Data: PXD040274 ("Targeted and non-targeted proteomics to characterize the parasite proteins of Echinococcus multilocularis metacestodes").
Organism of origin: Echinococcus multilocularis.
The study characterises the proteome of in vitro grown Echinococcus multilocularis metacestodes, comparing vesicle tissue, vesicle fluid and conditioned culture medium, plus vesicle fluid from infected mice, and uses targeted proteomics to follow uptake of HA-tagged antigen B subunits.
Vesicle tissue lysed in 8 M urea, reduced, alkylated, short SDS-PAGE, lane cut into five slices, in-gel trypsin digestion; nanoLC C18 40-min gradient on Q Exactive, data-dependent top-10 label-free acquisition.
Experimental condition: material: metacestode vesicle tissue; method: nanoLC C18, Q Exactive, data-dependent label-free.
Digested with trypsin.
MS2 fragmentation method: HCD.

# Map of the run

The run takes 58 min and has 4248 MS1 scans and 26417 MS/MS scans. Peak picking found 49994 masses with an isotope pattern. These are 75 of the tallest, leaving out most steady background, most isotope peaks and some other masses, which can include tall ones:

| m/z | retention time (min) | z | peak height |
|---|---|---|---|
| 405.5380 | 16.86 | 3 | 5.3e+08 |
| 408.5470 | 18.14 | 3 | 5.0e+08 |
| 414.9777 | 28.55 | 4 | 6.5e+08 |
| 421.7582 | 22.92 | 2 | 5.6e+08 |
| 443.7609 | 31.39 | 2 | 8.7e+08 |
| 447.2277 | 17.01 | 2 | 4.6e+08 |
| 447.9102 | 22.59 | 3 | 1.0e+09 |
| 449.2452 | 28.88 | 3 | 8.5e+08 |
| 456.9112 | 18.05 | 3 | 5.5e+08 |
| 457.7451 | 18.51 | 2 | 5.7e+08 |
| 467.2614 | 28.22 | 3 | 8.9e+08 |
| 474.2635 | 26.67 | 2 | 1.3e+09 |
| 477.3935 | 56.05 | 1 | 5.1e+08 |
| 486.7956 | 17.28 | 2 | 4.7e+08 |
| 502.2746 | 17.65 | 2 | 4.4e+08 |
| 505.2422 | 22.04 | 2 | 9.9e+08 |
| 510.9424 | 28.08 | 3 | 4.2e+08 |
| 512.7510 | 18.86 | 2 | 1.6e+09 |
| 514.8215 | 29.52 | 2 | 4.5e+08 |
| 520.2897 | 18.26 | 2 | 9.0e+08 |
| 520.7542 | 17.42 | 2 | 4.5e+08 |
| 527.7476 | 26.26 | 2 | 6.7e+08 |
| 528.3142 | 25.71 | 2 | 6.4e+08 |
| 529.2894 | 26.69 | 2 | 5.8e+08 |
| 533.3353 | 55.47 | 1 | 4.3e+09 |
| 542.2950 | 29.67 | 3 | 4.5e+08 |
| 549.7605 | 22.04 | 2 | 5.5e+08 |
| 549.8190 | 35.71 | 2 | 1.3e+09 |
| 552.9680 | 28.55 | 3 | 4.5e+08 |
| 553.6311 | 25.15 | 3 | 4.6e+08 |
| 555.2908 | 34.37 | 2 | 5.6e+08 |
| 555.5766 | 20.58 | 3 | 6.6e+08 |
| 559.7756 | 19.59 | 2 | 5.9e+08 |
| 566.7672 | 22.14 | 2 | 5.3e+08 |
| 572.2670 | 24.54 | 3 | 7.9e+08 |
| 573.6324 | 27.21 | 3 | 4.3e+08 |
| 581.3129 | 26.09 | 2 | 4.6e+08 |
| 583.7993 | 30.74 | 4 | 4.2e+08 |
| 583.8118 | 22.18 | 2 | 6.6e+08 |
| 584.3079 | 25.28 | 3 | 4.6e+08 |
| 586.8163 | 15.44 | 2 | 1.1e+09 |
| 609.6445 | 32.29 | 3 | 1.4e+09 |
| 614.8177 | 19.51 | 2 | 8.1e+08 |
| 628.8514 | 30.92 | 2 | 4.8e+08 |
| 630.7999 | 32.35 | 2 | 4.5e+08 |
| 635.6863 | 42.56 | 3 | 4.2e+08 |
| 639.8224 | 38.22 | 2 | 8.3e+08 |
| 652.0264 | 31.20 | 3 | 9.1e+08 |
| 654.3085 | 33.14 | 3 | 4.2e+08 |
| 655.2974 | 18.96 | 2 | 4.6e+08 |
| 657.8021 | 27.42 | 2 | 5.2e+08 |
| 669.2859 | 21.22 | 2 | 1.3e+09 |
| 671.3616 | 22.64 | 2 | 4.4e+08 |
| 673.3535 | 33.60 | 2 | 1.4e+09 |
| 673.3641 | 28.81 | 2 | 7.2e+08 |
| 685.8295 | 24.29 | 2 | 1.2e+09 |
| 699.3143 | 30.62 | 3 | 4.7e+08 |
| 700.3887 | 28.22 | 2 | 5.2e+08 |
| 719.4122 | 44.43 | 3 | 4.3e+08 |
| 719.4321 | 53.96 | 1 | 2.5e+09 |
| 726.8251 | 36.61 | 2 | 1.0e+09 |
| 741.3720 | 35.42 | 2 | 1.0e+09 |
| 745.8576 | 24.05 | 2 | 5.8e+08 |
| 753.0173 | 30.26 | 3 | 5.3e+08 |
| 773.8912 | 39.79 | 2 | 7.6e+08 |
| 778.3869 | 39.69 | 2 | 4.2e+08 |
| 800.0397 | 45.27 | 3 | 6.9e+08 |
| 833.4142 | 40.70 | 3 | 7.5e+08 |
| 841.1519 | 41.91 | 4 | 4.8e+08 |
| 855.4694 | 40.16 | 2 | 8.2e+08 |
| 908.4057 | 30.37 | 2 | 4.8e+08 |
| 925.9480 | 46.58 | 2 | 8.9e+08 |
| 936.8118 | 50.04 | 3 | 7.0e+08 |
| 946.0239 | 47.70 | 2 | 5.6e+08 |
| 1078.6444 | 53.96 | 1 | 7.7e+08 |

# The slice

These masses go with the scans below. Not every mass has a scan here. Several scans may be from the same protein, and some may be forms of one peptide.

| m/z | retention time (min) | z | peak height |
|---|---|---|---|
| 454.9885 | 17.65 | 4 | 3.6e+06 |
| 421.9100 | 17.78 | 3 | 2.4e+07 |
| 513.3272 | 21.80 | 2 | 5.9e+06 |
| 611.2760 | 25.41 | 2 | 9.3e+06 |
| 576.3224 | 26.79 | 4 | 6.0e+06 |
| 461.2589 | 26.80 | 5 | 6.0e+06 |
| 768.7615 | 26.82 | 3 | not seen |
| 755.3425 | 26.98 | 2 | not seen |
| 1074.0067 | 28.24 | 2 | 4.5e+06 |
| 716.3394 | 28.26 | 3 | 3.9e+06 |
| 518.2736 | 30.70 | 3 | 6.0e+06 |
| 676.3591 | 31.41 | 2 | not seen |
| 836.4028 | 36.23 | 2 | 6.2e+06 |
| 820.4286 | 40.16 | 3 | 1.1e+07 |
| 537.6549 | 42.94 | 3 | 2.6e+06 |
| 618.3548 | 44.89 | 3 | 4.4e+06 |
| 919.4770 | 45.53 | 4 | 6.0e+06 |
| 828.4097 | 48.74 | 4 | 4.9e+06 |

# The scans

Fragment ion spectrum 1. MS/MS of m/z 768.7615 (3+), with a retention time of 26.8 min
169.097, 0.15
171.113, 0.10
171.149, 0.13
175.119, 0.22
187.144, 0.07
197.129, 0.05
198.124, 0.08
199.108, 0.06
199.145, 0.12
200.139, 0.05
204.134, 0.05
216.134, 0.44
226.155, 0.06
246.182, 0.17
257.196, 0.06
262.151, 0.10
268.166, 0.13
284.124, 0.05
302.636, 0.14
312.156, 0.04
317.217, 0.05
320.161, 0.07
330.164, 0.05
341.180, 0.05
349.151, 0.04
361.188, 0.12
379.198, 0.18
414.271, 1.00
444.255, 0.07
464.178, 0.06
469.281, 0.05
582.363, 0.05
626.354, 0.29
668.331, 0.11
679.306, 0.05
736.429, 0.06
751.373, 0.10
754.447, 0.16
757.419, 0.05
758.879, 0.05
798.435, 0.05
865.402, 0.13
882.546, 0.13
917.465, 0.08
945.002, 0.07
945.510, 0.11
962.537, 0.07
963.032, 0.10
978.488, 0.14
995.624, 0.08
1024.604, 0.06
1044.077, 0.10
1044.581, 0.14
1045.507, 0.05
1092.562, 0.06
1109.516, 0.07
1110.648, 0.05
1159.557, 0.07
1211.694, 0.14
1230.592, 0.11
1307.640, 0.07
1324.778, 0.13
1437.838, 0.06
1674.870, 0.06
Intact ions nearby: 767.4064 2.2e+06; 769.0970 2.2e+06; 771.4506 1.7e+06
Peak labels: 246.18 is y2, 317.22 is y3, 414.27 is y4, 626.35 is y6, 754.45 is y7, 882.55 is y8, 995.62 is y9, 1110.65 is y10, 1211.69 is y11, 1324.78 is y12, 962.54 is y18^2+, 1044.08 is y19^2+, 216.13 is b2, 379.20 is b3, 679.31 is b6, 865.40 is b8, 978.49 is b9, 1307.64 is b12, 945.00 is b17^2+, 736.43 is y7-H2O, 198.12 is b2-H2O, 199.11 is b2-NH3, 361.19 is b3-H2O, 169.10 is internal PA, 171.11 is internal AV, 226.16 is internal KP, 257.20 is internal KK, 268.17 is internal PAV, 284.12 is internal DPA, 312.16 is internal LTD-H2O, 330.16 is internal LTD, 341.18 is internal KPD, 349.15 is internal YGQ, 464.18 is internal YGQD, 945.51 is b17^2+ M+1, 963.03 is y18^2+ M+1, 1044.58 is y19^2+ M+1
Proposed sequence: SKYGQDSVILTDIKKPDPAVK with an M+2 precursor
Assignment confidence: firm, 99%
Runners-up: n/a

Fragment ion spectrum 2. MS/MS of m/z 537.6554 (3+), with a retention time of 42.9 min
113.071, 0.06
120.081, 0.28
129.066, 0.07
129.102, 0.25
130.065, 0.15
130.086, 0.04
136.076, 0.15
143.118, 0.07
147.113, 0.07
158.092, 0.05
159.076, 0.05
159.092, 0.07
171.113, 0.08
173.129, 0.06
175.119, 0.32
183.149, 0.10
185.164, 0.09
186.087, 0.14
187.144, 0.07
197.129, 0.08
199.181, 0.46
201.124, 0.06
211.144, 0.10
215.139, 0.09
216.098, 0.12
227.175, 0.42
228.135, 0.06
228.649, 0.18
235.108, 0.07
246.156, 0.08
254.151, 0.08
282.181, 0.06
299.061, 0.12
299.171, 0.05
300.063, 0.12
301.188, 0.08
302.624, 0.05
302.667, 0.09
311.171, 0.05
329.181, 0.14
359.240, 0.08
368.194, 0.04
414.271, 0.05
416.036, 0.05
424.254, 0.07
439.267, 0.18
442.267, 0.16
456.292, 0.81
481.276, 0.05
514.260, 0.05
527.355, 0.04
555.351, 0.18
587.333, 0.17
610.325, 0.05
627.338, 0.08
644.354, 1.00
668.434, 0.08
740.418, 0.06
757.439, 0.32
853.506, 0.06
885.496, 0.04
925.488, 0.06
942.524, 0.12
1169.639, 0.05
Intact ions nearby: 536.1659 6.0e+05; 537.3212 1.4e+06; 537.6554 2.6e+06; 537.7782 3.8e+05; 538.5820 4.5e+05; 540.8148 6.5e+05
Peak labels: 175.12 is y1, 246.16 is y2, 359.24 is y3, 456.29 is y4, 228.65 is y4^2+, 587.33 is y5, 644.35 is y6, 757.44 is y7, 885.50 is y8, 942.52 is y9, 1169.64 is y12, 227.18 is b2, 555.35 is b6, 668.43 is b7, 853.51 is b9, 158.09 is y1-NH3, 439.27 is y4-NH3, 740.42 is y7-NH3, 925.49 is y9-NH3, 199.18 is a2, 527.36 is a6, 143.12 is internal GL-CO, 159.08 is internal TG, 171.11 is internal GL, 183.15 is internal PL-CO, 186.09 is internal GQ, 187.14 is internal IT-CO, 197.13 is internal IT-H2O, 211.14 is internal PL, 215.14 is internal IT, 216.10 is internal TGG, 228.14 is internal GGL, 282.18 is internal PLA, 299.17 is internal LGQ, 329.18 is internal ITGG
Proposed sequence: ILITGGLGQLGMPLAR with an M+1 precursor
Assignment confidence: firm, 99%
Runners-up: n/a

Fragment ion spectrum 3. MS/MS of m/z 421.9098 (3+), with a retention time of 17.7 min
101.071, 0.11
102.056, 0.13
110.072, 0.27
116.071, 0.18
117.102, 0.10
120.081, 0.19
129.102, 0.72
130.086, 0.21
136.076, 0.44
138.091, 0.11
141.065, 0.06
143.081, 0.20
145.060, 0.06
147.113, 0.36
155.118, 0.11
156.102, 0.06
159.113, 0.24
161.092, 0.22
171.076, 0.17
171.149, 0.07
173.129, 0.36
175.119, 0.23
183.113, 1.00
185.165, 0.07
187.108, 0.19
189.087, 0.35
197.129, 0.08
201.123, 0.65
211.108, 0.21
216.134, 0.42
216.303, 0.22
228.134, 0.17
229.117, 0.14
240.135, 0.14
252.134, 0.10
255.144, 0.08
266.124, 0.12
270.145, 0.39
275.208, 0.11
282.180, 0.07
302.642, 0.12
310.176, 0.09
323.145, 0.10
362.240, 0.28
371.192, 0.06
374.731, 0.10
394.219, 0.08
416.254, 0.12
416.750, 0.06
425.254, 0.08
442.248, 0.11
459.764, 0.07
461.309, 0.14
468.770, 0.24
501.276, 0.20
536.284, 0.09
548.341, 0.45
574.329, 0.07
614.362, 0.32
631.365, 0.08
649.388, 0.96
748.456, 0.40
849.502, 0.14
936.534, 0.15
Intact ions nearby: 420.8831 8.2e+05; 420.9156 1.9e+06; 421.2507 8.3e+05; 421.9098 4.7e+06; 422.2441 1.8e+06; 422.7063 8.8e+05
Peak labels: nothing assigned
Proposed sequence: not identified

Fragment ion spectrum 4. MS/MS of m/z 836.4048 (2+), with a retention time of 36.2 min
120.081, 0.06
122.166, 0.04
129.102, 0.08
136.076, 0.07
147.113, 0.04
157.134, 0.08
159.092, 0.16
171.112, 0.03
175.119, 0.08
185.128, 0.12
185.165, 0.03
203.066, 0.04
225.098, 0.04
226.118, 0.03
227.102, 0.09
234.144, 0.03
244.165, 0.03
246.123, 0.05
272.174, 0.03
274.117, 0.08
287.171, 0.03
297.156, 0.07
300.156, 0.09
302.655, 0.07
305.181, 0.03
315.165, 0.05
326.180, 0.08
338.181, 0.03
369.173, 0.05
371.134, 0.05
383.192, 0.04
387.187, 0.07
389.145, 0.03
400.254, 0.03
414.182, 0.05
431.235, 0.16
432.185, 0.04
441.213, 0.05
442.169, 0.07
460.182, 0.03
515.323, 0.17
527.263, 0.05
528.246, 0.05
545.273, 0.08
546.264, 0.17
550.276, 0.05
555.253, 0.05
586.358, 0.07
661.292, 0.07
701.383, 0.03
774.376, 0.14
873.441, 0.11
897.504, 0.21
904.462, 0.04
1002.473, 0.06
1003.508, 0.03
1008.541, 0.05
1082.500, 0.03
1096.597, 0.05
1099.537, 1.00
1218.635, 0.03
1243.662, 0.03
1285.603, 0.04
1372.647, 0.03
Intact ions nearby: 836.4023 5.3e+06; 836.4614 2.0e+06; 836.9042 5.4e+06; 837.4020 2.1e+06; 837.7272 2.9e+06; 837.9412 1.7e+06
Peak labels: 175.12 is y1, 431.24 is y4, 546.26 is y5, 661.29 is y6, 774.38 is y7, 873.44 is y8, 1002.47 is y9, 1099.54 is y10, 550.28 is y10^2+, 1285.60 is y11, 1372.65 is y12, 185.13 is b2, 300.16 is b3, 387.19 is b4, 528.25 is y5-H2O, 1082.50 is y10-NH3, 369.17 is b4-H2O, 555.25 is b5-H2O, 157.13 is a2, 203.07 is internal DS, 227.10 is internal PE, 246.12 is internal SW-CO, 274.12 is internal SW, 371.13 is internal DSW-H2O, 389.15 is internal DSW, 460.18 is internal ADSW, 159.09 is W immonium
Proposed sequence: IADSWPEVLDDANAR
Assignment confidence: firm, 99%
Runners-up: n/a

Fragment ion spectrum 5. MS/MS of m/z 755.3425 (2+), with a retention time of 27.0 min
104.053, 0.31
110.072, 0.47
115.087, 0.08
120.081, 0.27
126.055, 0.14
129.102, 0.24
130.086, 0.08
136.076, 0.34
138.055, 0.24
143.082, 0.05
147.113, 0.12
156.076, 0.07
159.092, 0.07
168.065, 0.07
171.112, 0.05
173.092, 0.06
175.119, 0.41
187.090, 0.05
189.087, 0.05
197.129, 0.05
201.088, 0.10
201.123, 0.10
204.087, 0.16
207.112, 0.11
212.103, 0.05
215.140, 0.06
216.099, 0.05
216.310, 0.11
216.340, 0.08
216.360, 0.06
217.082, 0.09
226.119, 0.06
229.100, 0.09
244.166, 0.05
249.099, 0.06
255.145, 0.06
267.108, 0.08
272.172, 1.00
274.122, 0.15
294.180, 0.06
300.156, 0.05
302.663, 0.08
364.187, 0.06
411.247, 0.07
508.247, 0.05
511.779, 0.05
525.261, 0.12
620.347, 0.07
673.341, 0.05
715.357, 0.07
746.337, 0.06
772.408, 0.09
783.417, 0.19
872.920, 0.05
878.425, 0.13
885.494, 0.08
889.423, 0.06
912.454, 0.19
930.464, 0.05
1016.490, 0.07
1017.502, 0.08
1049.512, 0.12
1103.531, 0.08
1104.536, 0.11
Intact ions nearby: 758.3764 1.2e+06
Peak labels: 175.12 is y1, 620.35 is y5, 783.42 is y6, 912.45 is y7, 1049.51 is y8, 525.26 is y8^2+, 201.09 is b2, 173.09 is a2, 746.34 is precursor-H2O^2+, 104.05 is M immonium, 110.07 is H immonium, 120.08 is F immonium, 136.08 is Y immonium
Proposed sequence: EAMEHEYFANIR
Assignment confidence: firm, 99%
Runners-up: n/a

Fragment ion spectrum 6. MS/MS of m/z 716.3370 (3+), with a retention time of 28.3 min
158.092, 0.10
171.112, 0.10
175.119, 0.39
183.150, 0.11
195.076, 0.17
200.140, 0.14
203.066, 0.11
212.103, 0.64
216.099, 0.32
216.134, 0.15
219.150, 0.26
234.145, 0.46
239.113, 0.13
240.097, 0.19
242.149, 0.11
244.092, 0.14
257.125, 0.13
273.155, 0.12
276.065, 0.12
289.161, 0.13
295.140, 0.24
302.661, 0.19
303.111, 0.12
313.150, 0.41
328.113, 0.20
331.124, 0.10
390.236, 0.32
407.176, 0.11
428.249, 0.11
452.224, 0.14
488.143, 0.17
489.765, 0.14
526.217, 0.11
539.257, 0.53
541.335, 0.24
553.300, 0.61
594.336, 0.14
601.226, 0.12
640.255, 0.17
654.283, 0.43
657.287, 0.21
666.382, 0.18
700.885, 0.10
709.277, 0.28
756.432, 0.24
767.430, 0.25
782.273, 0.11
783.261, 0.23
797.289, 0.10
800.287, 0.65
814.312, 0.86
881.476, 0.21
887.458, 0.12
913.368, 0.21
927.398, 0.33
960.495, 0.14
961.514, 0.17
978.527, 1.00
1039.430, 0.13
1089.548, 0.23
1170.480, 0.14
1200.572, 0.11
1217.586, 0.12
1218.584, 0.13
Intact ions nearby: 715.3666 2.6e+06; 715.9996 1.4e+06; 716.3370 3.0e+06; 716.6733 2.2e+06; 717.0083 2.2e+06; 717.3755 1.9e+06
Peak labels: 234.15 is y2, 390.24 is y4, 553.30 is y5, 666.38 is y6, 767.43 is y7, 881.48 is y8, 978.53 is y9, 489.77 is y9^2+, 212.10 is b2, 313.15 is b3, 640.26 is b6, 800.29 is b7, 913.37 is b8, 216.13 is y2-H2O, 1089.55 is y10-NH3, 195.08 is b2-NH3, 295.14 is b3-H2O, 782.27 is b7-H2O, 783.26 is b7-NH3, 216.10 is internal NT, 242.15 is internal IQ, 257.13 is internal QQ, 276.07 is internal DC(+57.02), 328.11 is internal PDD, 488.14 is internal PDDC(+57.02), 526.22 is internal PTPDD, 601.23 is internal PDDC(+57.02)I
Proposed sequence: NPTPDDC(+57.02)IQQPNTIYGVSK
Assignment confidence: good, 90%
Runners-up: n/a

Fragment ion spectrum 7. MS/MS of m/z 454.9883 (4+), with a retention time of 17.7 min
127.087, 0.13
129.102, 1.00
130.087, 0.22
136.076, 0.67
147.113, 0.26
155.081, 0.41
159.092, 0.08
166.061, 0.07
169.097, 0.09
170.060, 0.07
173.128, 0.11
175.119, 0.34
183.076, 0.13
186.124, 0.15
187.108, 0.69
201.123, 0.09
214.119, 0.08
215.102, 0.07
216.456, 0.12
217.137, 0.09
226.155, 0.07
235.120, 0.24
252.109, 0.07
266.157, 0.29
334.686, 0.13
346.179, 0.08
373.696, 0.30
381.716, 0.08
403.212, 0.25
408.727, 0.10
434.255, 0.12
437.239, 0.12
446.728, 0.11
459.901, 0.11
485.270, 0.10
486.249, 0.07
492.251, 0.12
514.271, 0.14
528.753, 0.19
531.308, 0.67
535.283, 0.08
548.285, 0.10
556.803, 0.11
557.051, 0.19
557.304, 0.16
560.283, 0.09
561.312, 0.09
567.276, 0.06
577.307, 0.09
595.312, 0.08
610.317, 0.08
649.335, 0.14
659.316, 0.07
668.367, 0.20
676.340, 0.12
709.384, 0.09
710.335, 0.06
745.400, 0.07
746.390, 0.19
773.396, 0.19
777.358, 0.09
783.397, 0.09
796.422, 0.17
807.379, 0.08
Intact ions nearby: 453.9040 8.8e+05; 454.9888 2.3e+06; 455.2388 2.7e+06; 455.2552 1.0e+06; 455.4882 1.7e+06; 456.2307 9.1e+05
Peak labels: 147.11 is y1, 434.26 is y3, 531.31 is y4, 266.16 is y4^2+, 668.37 is y5, 334.69 is y5^2+, 783.40 is y6, 459.90 is y11^3+, 492.25 is y12^3+, 215.10 is b2, 577.31 is b5, 346.18 is b6^2+, 129.10 is y1-H2O, 130.09 is y1-NH3, 560.28 is b5-NH3, 773.40 is b7-NH3, 187.11 is a2
Proposed sequence: DVKPHNVMIDHPMRK
Assignment confidence: firm, 99%
Runners-up: n/a

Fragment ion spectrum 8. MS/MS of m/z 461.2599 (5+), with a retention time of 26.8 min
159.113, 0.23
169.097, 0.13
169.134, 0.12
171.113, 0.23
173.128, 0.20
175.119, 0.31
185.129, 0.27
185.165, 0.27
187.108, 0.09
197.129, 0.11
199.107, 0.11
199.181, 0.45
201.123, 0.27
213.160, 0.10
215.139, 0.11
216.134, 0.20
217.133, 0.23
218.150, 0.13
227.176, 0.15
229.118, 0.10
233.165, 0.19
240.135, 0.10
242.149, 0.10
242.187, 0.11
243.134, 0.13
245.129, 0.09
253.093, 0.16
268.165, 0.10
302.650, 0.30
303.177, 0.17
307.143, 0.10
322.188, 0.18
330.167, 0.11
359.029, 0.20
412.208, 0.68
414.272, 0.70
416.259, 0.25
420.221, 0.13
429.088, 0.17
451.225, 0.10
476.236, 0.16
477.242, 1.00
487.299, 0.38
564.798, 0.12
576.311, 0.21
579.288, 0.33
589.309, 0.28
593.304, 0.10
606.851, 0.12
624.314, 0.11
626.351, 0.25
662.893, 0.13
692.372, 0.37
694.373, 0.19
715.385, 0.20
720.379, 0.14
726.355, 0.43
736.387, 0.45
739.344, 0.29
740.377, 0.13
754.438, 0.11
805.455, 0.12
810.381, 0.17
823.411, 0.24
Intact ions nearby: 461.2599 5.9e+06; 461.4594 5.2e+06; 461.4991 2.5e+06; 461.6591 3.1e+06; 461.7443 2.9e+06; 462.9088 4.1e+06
Peak labels: 159.11 is y3^2+, 414.27 is y4, 626.35 is y6, 754.44 is y7, 662.89 is y12^2+, 216.13 is b2, 199.11 is b2-NH3
Proposed sequence: SKYGQDSVILTDIKKPDPAVK
Assignment confidence: good, 90%
Runners-up: n/a

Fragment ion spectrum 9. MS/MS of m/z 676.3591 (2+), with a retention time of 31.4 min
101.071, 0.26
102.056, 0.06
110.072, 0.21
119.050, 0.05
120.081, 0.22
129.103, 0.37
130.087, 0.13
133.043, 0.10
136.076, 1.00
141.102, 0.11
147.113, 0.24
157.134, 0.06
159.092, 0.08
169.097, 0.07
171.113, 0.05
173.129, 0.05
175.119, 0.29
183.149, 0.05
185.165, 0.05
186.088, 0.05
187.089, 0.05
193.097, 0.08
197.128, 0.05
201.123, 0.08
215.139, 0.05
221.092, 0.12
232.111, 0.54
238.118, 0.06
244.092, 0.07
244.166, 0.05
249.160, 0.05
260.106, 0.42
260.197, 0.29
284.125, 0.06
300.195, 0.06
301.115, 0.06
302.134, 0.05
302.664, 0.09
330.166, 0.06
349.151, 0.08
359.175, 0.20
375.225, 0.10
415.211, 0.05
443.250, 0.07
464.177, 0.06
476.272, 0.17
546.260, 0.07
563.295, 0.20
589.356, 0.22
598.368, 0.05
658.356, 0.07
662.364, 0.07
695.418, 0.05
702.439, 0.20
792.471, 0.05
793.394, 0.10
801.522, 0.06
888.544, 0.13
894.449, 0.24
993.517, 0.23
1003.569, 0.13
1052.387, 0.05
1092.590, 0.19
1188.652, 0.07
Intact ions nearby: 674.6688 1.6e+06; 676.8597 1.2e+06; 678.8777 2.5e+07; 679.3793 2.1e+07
Peak labels: 147.11 is y1, 260.20 is y2, 375.23 is y3, 476.27 is y4, 589.36 is y5, 702.44 is y6, 888.54 is y8, 1003.57 is y9, 1188.65 is y11, 221.09 is b2, 349.15 is b3, 464.18 is b4, 129.10 is y1-H2O, 130.09 is y1-NH3, 193.10 is a2, 284.13 is internal DSV-H2O, 301.12 is internal GQD, 302.13 is internal DSV, 330.17 is internal LTD, 443.25 is internal ILTD, 101.07 is Q immonium, 136.08 is Y immonium
Proposed sequence: YGQDSVILTDIK
Assignment confidence: firm, 99%
Runners-up: n/a

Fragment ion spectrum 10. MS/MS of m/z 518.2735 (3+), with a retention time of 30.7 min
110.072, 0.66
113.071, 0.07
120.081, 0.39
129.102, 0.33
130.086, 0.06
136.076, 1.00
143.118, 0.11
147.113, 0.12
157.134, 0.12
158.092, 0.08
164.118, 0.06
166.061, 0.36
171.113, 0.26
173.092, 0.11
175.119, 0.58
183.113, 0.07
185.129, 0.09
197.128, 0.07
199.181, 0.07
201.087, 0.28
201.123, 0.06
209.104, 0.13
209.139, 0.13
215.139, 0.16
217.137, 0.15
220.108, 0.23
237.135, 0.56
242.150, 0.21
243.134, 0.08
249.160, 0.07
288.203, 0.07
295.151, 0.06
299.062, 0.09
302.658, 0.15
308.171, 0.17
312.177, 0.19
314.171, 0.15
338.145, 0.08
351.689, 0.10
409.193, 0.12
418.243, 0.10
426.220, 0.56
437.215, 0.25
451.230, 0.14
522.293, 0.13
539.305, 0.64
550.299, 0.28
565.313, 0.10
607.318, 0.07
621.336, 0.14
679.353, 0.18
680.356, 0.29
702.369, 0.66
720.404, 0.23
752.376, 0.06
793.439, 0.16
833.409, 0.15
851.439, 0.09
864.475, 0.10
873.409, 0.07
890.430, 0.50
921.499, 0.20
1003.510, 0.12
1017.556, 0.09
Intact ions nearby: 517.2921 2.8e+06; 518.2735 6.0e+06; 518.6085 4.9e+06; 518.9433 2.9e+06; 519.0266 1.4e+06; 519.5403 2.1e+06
Peak labels: 175.12 is y1, 312.18 is y2, 426.22 is y3, 539.31 is y4, 702.37 is y5, 351.69 is y5^2+, 833.41 is y6, 890.43 is y7, 1003.51 is y8, 237.14 is b2, 308.17 is b3, 437.22 is b4, 550.30 is b5, 720.40 is b7, 851.44 is b8, 158.09 is y1-NH3, 295.15 is y2-NH3, 409.19 is y3-NH3, 873.41 is y7-NH3, 209.14 is a2, 173.09 is internal AE-CO, 201.09 is internal AE, 209.10 is internal HA, 215.14 is internal EL-CO, 243.13 is internal EL, 314.17 is internal AEL, 338.15 is internal HAE, 451.23 is internal HAEL, 110.07 is H immonium, 136.08 is Y immonium
Proposed sequence: VHAELLGMYLNHR
Assignment confidence: firm, 99%
Runners-up: n/a
Probable co-eluting peptide: LGALNFSGVR [z=2] - 171.11 is b2, 242.15 is b3, 418.24 is y4, 565.31 is y5, 679.35 is y6

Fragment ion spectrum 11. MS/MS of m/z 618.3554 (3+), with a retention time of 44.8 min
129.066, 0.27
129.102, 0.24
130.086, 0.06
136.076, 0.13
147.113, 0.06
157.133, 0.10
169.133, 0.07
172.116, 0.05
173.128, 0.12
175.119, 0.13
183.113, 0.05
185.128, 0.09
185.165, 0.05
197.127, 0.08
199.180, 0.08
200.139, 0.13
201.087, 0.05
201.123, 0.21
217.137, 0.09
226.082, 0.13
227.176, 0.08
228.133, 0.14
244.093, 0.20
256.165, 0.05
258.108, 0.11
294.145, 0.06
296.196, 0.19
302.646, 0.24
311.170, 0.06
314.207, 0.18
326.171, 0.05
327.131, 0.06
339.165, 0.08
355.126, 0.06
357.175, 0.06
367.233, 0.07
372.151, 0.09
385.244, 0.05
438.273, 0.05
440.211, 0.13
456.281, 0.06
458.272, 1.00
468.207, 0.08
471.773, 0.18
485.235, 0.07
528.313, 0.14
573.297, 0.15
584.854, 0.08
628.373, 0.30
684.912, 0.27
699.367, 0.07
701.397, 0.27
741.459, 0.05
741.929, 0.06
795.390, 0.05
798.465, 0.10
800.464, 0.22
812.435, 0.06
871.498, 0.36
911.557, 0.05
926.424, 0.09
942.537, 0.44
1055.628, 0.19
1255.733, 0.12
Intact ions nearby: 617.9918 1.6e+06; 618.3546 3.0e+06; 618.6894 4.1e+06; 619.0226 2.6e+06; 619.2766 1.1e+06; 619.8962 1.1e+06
Peak labels: 175.12 is y1, 458.27 is y4, 573.30 is y5, 701.40 is y6, 800.46 is y7, 871.50 is y8, 942.54 is y9, 471.77 is y9^2+, 1055.63 is y10, 528.31 is y10^2+, 584.85 is y11^2+, 1255.73 is y12, 628.37 is y12^2+, 684.91 is y13^2+, 741.46 is y14^2+, 798.47 is y15^2+, 129.07 is b2, 258.11 is b3, 372.15 is b4, 485.24 is b5, 355.13 is b4-NH3, 468.21 is b5-NH3, 157.13 is internal LA-CO, 169.13 is internal PV-CO, 173.13 is internal IS-CO, 183.11 is internal IS-H2O, 185.13 is internal LA, 197.13 is internal PV, 199.18 is internal II-CO, 200.14 is internal NI-CO, 201.09 is internal AE, 201.12 is internal IS, 226.08 is internal EN-H2O, 227.18 is internal II, 228.13 is internal NI, 244.09 is internal EN, 256.17 is internal LAA, 296.20 is internal IIS-H2O, 314.21 is internal IIS, 339.17 is internal ENI-H2O, 357.18 is internal ENI, 385.24 is internal SLLA
Proposed sequence: GAENIISLLAAVKDPVSR
Assignment confidence: firm, 99%
Runners-up: n/a

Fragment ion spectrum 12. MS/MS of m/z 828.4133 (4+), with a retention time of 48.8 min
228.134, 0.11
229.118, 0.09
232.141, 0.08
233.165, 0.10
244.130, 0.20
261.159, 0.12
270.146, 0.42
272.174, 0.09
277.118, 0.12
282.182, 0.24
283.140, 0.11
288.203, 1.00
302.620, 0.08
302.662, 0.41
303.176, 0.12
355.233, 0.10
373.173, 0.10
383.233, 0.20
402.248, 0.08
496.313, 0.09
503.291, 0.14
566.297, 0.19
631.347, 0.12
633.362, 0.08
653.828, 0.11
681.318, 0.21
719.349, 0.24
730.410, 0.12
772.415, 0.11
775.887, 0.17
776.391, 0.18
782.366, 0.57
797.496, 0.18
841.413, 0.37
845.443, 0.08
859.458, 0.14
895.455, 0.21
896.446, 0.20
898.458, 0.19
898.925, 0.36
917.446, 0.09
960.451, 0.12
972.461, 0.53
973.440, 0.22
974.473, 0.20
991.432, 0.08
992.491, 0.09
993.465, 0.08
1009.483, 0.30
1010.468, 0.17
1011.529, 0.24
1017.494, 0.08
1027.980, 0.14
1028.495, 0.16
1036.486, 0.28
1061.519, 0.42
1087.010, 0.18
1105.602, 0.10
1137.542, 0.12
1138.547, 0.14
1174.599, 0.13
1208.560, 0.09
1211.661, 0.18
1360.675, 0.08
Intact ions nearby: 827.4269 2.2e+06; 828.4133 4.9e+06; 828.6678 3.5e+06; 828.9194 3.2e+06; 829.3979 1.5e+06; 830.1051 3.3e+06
Peak labels: 288.20 is y2, 566.30 is y4, 681.32 is y5, 782.37 is y6, 895.46 is y7, 1009.48 is y8, 1137.54 is y9, 1138.55 is y18^2+, 270.15 is b3, 383.23 is b4, 496.31 is b5, 772.42 is b7, 355.23 is a4, 282.18 is internal PAL
Proposed sequence: TPALIFEYVDNKDFKDLYQNLTDYDIR with an M+1 precursor
Assignment confidence: fair, 80%
Runners-up: TPALIFEYVDNKDFKDLYQN(+0.98)LTDYDIR (speculative, 5%)
Either deamidation, or the instrument picked a heavier isotope.

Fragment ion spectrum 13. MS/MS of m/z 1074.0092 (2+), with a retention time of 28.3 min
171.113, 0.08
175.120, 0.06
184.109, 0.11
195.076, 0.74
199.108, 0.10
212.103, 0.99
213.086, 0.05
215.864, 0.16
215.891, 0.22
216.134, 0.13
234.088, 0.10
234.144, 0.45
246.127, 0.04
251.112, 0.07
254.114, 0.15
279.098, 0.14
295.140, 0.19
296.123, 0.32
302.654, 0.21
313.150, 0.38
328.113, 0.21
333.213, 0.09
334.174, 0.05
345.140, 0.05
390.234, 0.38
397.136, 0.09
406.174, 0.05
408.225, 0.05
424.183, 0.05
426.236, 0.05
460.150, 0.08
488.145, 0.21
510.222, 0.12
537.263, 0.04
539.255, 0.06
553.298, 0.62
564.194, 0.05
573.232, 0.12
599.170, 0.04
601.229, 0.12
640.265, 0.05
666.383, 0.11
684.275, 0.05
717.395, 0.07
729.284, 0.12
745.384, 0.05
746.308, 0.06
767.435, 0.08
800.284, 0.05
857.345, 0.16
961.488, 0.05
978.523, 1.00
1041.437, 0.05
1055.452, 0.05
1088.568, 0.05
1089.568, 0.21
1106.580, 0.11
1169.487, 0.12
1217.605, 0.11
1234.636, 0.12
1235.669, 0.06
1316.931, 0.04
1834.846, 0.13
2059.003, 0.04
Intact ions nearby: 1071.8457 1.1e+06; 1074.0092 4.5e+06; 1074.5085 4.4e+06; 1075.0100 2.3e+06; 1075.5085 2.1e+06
The same neutral mass as scan 6, in a different charge state and at about the same time. Recurring here: scan 6's b3, b7, y2, y4, y5, y6, y7 and y9.
Peak labels: 234.14 is y2, 333.21 is y3, 390.23 is y4, 553.30 is y5, 666.38 is y6, 767.44 is y7, 978.52 is y9, 1106.58 is y10, 1234.64 is y11, 1834.85 is y16, 212.10 is b2, 313.15 is b3, 800.28 is b7, 1041.44 is b9, 1169.49 is b10, 216.13 is y2-H2O, 961.49 is y9-NH3, 1088.57 is y10-H2O, 1089.57 is y10-NH3, 1217.61 is y11-NH3, 745.38 is y13-H2O^2+, 195.08 is b2-NH3, 295.14 is b3-H2O, 296.12 is b3-NH3, 184.11 is a2, 171.11 is internal PT-CO, 199.11 is internal PT, 213.09 is internal PD, 328.11 is internal PDD, 334.17 is internal IYG, 426.24 is internal PNTI, 488.15 is internal PDDC(+57.02), 601.23 is internal PDDC(+57.02)I, 729.28 is internal PDDC(+57.02)IQ
Proposed sequence: NPTPDDC(+57.02)IQQPNTIYGVSK
Assignment confidence: firm, 99%
Runners-up: n/a

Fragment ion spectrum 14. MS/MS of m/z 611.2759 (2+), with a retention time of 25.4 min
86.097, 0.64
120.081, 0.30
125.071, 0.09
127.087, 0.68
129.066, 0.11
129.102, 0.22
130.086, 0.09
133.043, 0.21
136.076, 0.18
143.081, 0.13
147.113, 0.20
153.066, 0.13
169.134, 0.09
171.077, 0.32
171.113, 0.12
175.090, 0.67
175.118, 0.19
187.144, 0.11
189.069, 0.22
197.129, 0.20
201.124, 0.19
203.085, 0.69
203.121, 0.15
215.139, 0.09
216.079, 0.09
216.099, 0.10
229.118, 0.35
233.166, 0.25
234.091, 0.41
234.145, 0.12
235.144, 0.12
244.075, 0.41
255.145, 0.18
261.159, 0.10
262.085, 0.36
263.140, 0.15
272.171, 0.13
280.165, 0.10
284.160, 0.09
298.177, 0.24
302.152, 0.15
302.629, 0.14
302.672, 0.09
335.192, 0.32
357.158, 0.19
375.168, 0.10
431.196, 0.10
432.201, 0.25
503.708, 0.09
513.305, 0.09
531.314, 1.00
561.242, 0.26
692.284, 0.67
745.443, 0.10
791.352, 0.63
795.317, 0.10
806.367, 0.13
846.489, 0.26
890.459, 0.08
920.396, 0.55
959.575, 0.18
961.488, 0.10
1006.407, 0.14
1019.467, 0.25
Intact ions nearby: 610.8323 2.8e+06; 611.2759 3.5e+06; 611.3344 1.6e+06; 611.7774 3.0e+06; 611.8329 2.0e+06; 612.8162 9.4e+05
Peak labels: 175.12 is y1, 272.17 is y2, 432.20 is y3, 561.24 is y4, 692.28 is y5, 791.35 is y6, 920.40 is y7, 1019.47 is y8, 203.09 is b2, 302.15 is b3, 431.20 is b4, 255.15 is y2-NH3, 175.09 is a2, 133.04 is C(cam) immonium
Proposed sequence: AMVEVMEC(+57.02)PR
Assignment confidence: firm, 99%
Runners-up: n/a

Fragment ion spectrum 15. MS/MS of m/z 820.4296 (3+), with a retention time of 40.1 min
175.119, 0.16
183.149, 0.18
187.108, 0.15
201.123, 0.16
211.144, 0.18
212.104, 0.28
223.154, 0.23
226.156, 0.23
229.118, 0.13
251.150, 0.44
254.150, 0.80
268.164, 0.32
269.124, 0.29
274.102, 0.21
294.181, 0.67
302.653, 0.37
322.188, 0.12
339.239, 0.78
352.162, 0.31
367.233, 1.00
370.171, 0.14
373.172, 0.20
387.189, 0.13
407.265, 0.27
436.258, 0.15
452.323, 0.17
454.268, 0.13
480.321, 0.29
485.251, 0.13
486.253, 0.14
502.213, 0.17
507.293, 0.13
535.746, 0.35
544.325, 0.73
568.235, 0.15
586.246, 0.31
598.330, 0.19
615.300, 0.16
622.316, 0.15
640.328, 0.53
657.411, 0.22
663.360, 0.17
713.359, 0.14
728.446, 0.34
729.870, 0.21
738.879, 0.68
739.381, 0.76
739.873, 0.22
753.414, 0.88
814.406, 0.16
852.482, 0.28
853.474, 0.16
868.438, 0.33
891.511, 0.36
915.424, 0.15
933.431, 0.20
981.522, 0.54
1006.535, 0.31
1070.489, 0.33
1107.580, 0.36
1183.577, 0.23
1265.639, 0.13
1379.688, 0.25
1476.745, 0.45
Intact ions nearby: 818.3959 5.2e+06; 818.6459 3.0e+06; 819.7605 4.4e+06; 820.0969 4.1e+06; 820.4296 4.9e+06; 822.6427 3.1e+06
Peak labels: 294.18 is y2, 407.27 is y3, 544.33 is y4, 657.41 is y5, 728.45 is y6, 891.51 is y7, 1006.54 is y8, 1107.58 is y9, 1265.64 is y11, 1379.69 is y13, 1476.75 is y14, 738.88 is y14^2+, 211.14 is b2, 268.16 is b3, 367.23 is b4, 480.32 is b5, 753.41 is b8, 852.48 is b9, 981.52 is b10, 729.87 is y14-H2O^2+, 183.15 is a2, 339.24 is a4, 452.32 is a5, 201.12 is internal IS, 212.10 is internal PGG, 223.15 is internal IH-CO, 229.12 is internal VE, 251.15 is internal IH, 254.15 is internal PGV, 269.12 is internal PGGG, 274.10 is internal SAD, 322.19 is internal AIH, 370.17 is internal PGGGT, 373.17 is internal SADV, 387.19 is internal ISAD, 454.27 is internal PGVIS, 485.25 is internal YAIH, 739.38 is y14^2+ M+1
Proposed sequence: LPGVISADVEPGGGTTDYAIHIFK with an M+2 precursor
Assignment confidence: firm, 99%
Runners-up: n/a

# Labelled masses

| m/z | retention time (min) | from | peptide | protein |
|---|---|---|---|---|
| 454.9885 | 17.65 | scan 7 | DVKPHNVMIDHPMRK | non-specific serine/threonine protein kinase (A0A068XY46) |
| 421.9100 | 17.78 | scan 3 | no label | - |
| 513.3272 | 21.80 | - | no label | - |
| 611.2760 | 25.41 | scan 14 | AMVEVMEC(+57.02)PR | L-threonine 3-dehydrogenase, mitochondrial (A0A068Y017) |
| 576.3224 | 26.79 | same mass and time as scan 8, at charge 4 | SKYGQDSVILTDIKKPDPAVK | L-threonine 3-dehydrogenase, mitochondrial (A0A068Y017) |
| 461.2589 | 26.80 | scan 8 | SKYGQDSVILTDIKKPDPAVK | L-threonine 3-dehydrogenase, mitochondrial (A0A068Y017) |
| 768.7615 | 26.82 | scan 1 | SKYGQDSVILTDIKKPDPAVK with an M+2 precursor | L-threonine 3-dehydrogenase, mitochondrial (A0A068Y017) |
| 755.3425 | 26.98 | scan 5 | EAMEHEYFANIR | non-specific serine/threonine protein kinase (A0A068XY46) |
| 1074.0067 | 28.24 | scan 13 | NPTPDDC(+57.02)IQQPNTIYGVSK | L-threonine 3-dehydrogenase, mitochondrial (A0A068Y017) |
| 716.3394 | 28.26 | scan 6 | NPTPDDC(+57.02)IQQPNTIYGVSK | L-threonine 3-dehydrogenase, mitochondrial (A0A068Y017) |
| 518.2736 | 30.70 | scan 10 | VHAELLGMYLNHR | L-threonine 3-dehydrogenase, mitochondrial (A0A068Y017) |
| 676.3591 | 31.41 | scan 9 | YGQDSVILTDIK | L-threonine 3-dehydrogenase, mitochondrial (A0A068Y017) |
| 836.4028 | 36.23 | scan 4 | IADSWPEVLDDANAR | L-threonine 3-dehydrogenase, mitochondrial (A0A068Y017) |
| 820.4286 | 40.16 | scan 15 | LPGVISADVEPGGGTTDYAIHIFK with an M+2 precursor | L-threonine 3-dehydrogenase, mitochondrial (A0A068Y017) |
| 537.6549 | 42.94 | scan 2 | ILITGGLGQLGMPLAR with an M+1 precursor | L-threonine 3-dehydrogenase, mitochondrial (A0A068Y017) |
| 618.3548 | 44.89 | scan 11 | GAENIISLLAAVKDPVSR | non-specific serine/threonine protein kinase (A0A068XY46) |
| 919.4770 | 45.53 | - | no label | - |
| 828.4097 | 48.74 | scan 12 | TPALIFEYVDNKDFKDLYQNLTDYDIR with an M+1 precursor (uncertain) | non-specific serine/threonine protein kinase (A0A068XY46) |

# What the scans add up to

- Scans 1, 2, 4, 6, 8, 9, 10, 13, 14 and 15: 8 peptides of L-threonine 3-dehydrogenase, mitochondrial (EmuJ_000511900, A0A068Y017). These scans cover residues 44-59, 63-83, 167-198, 208-231, 260-269 and 321-335 of its 362 residues.
- Scans 5, 7, 11 and 12: 4 peptides of non-specific serine/threonine protein kinase (EmuJ_000457900, A0A068XY46). These scans cover residues 88-132, 154-168 and 315-326 of its 440 residues.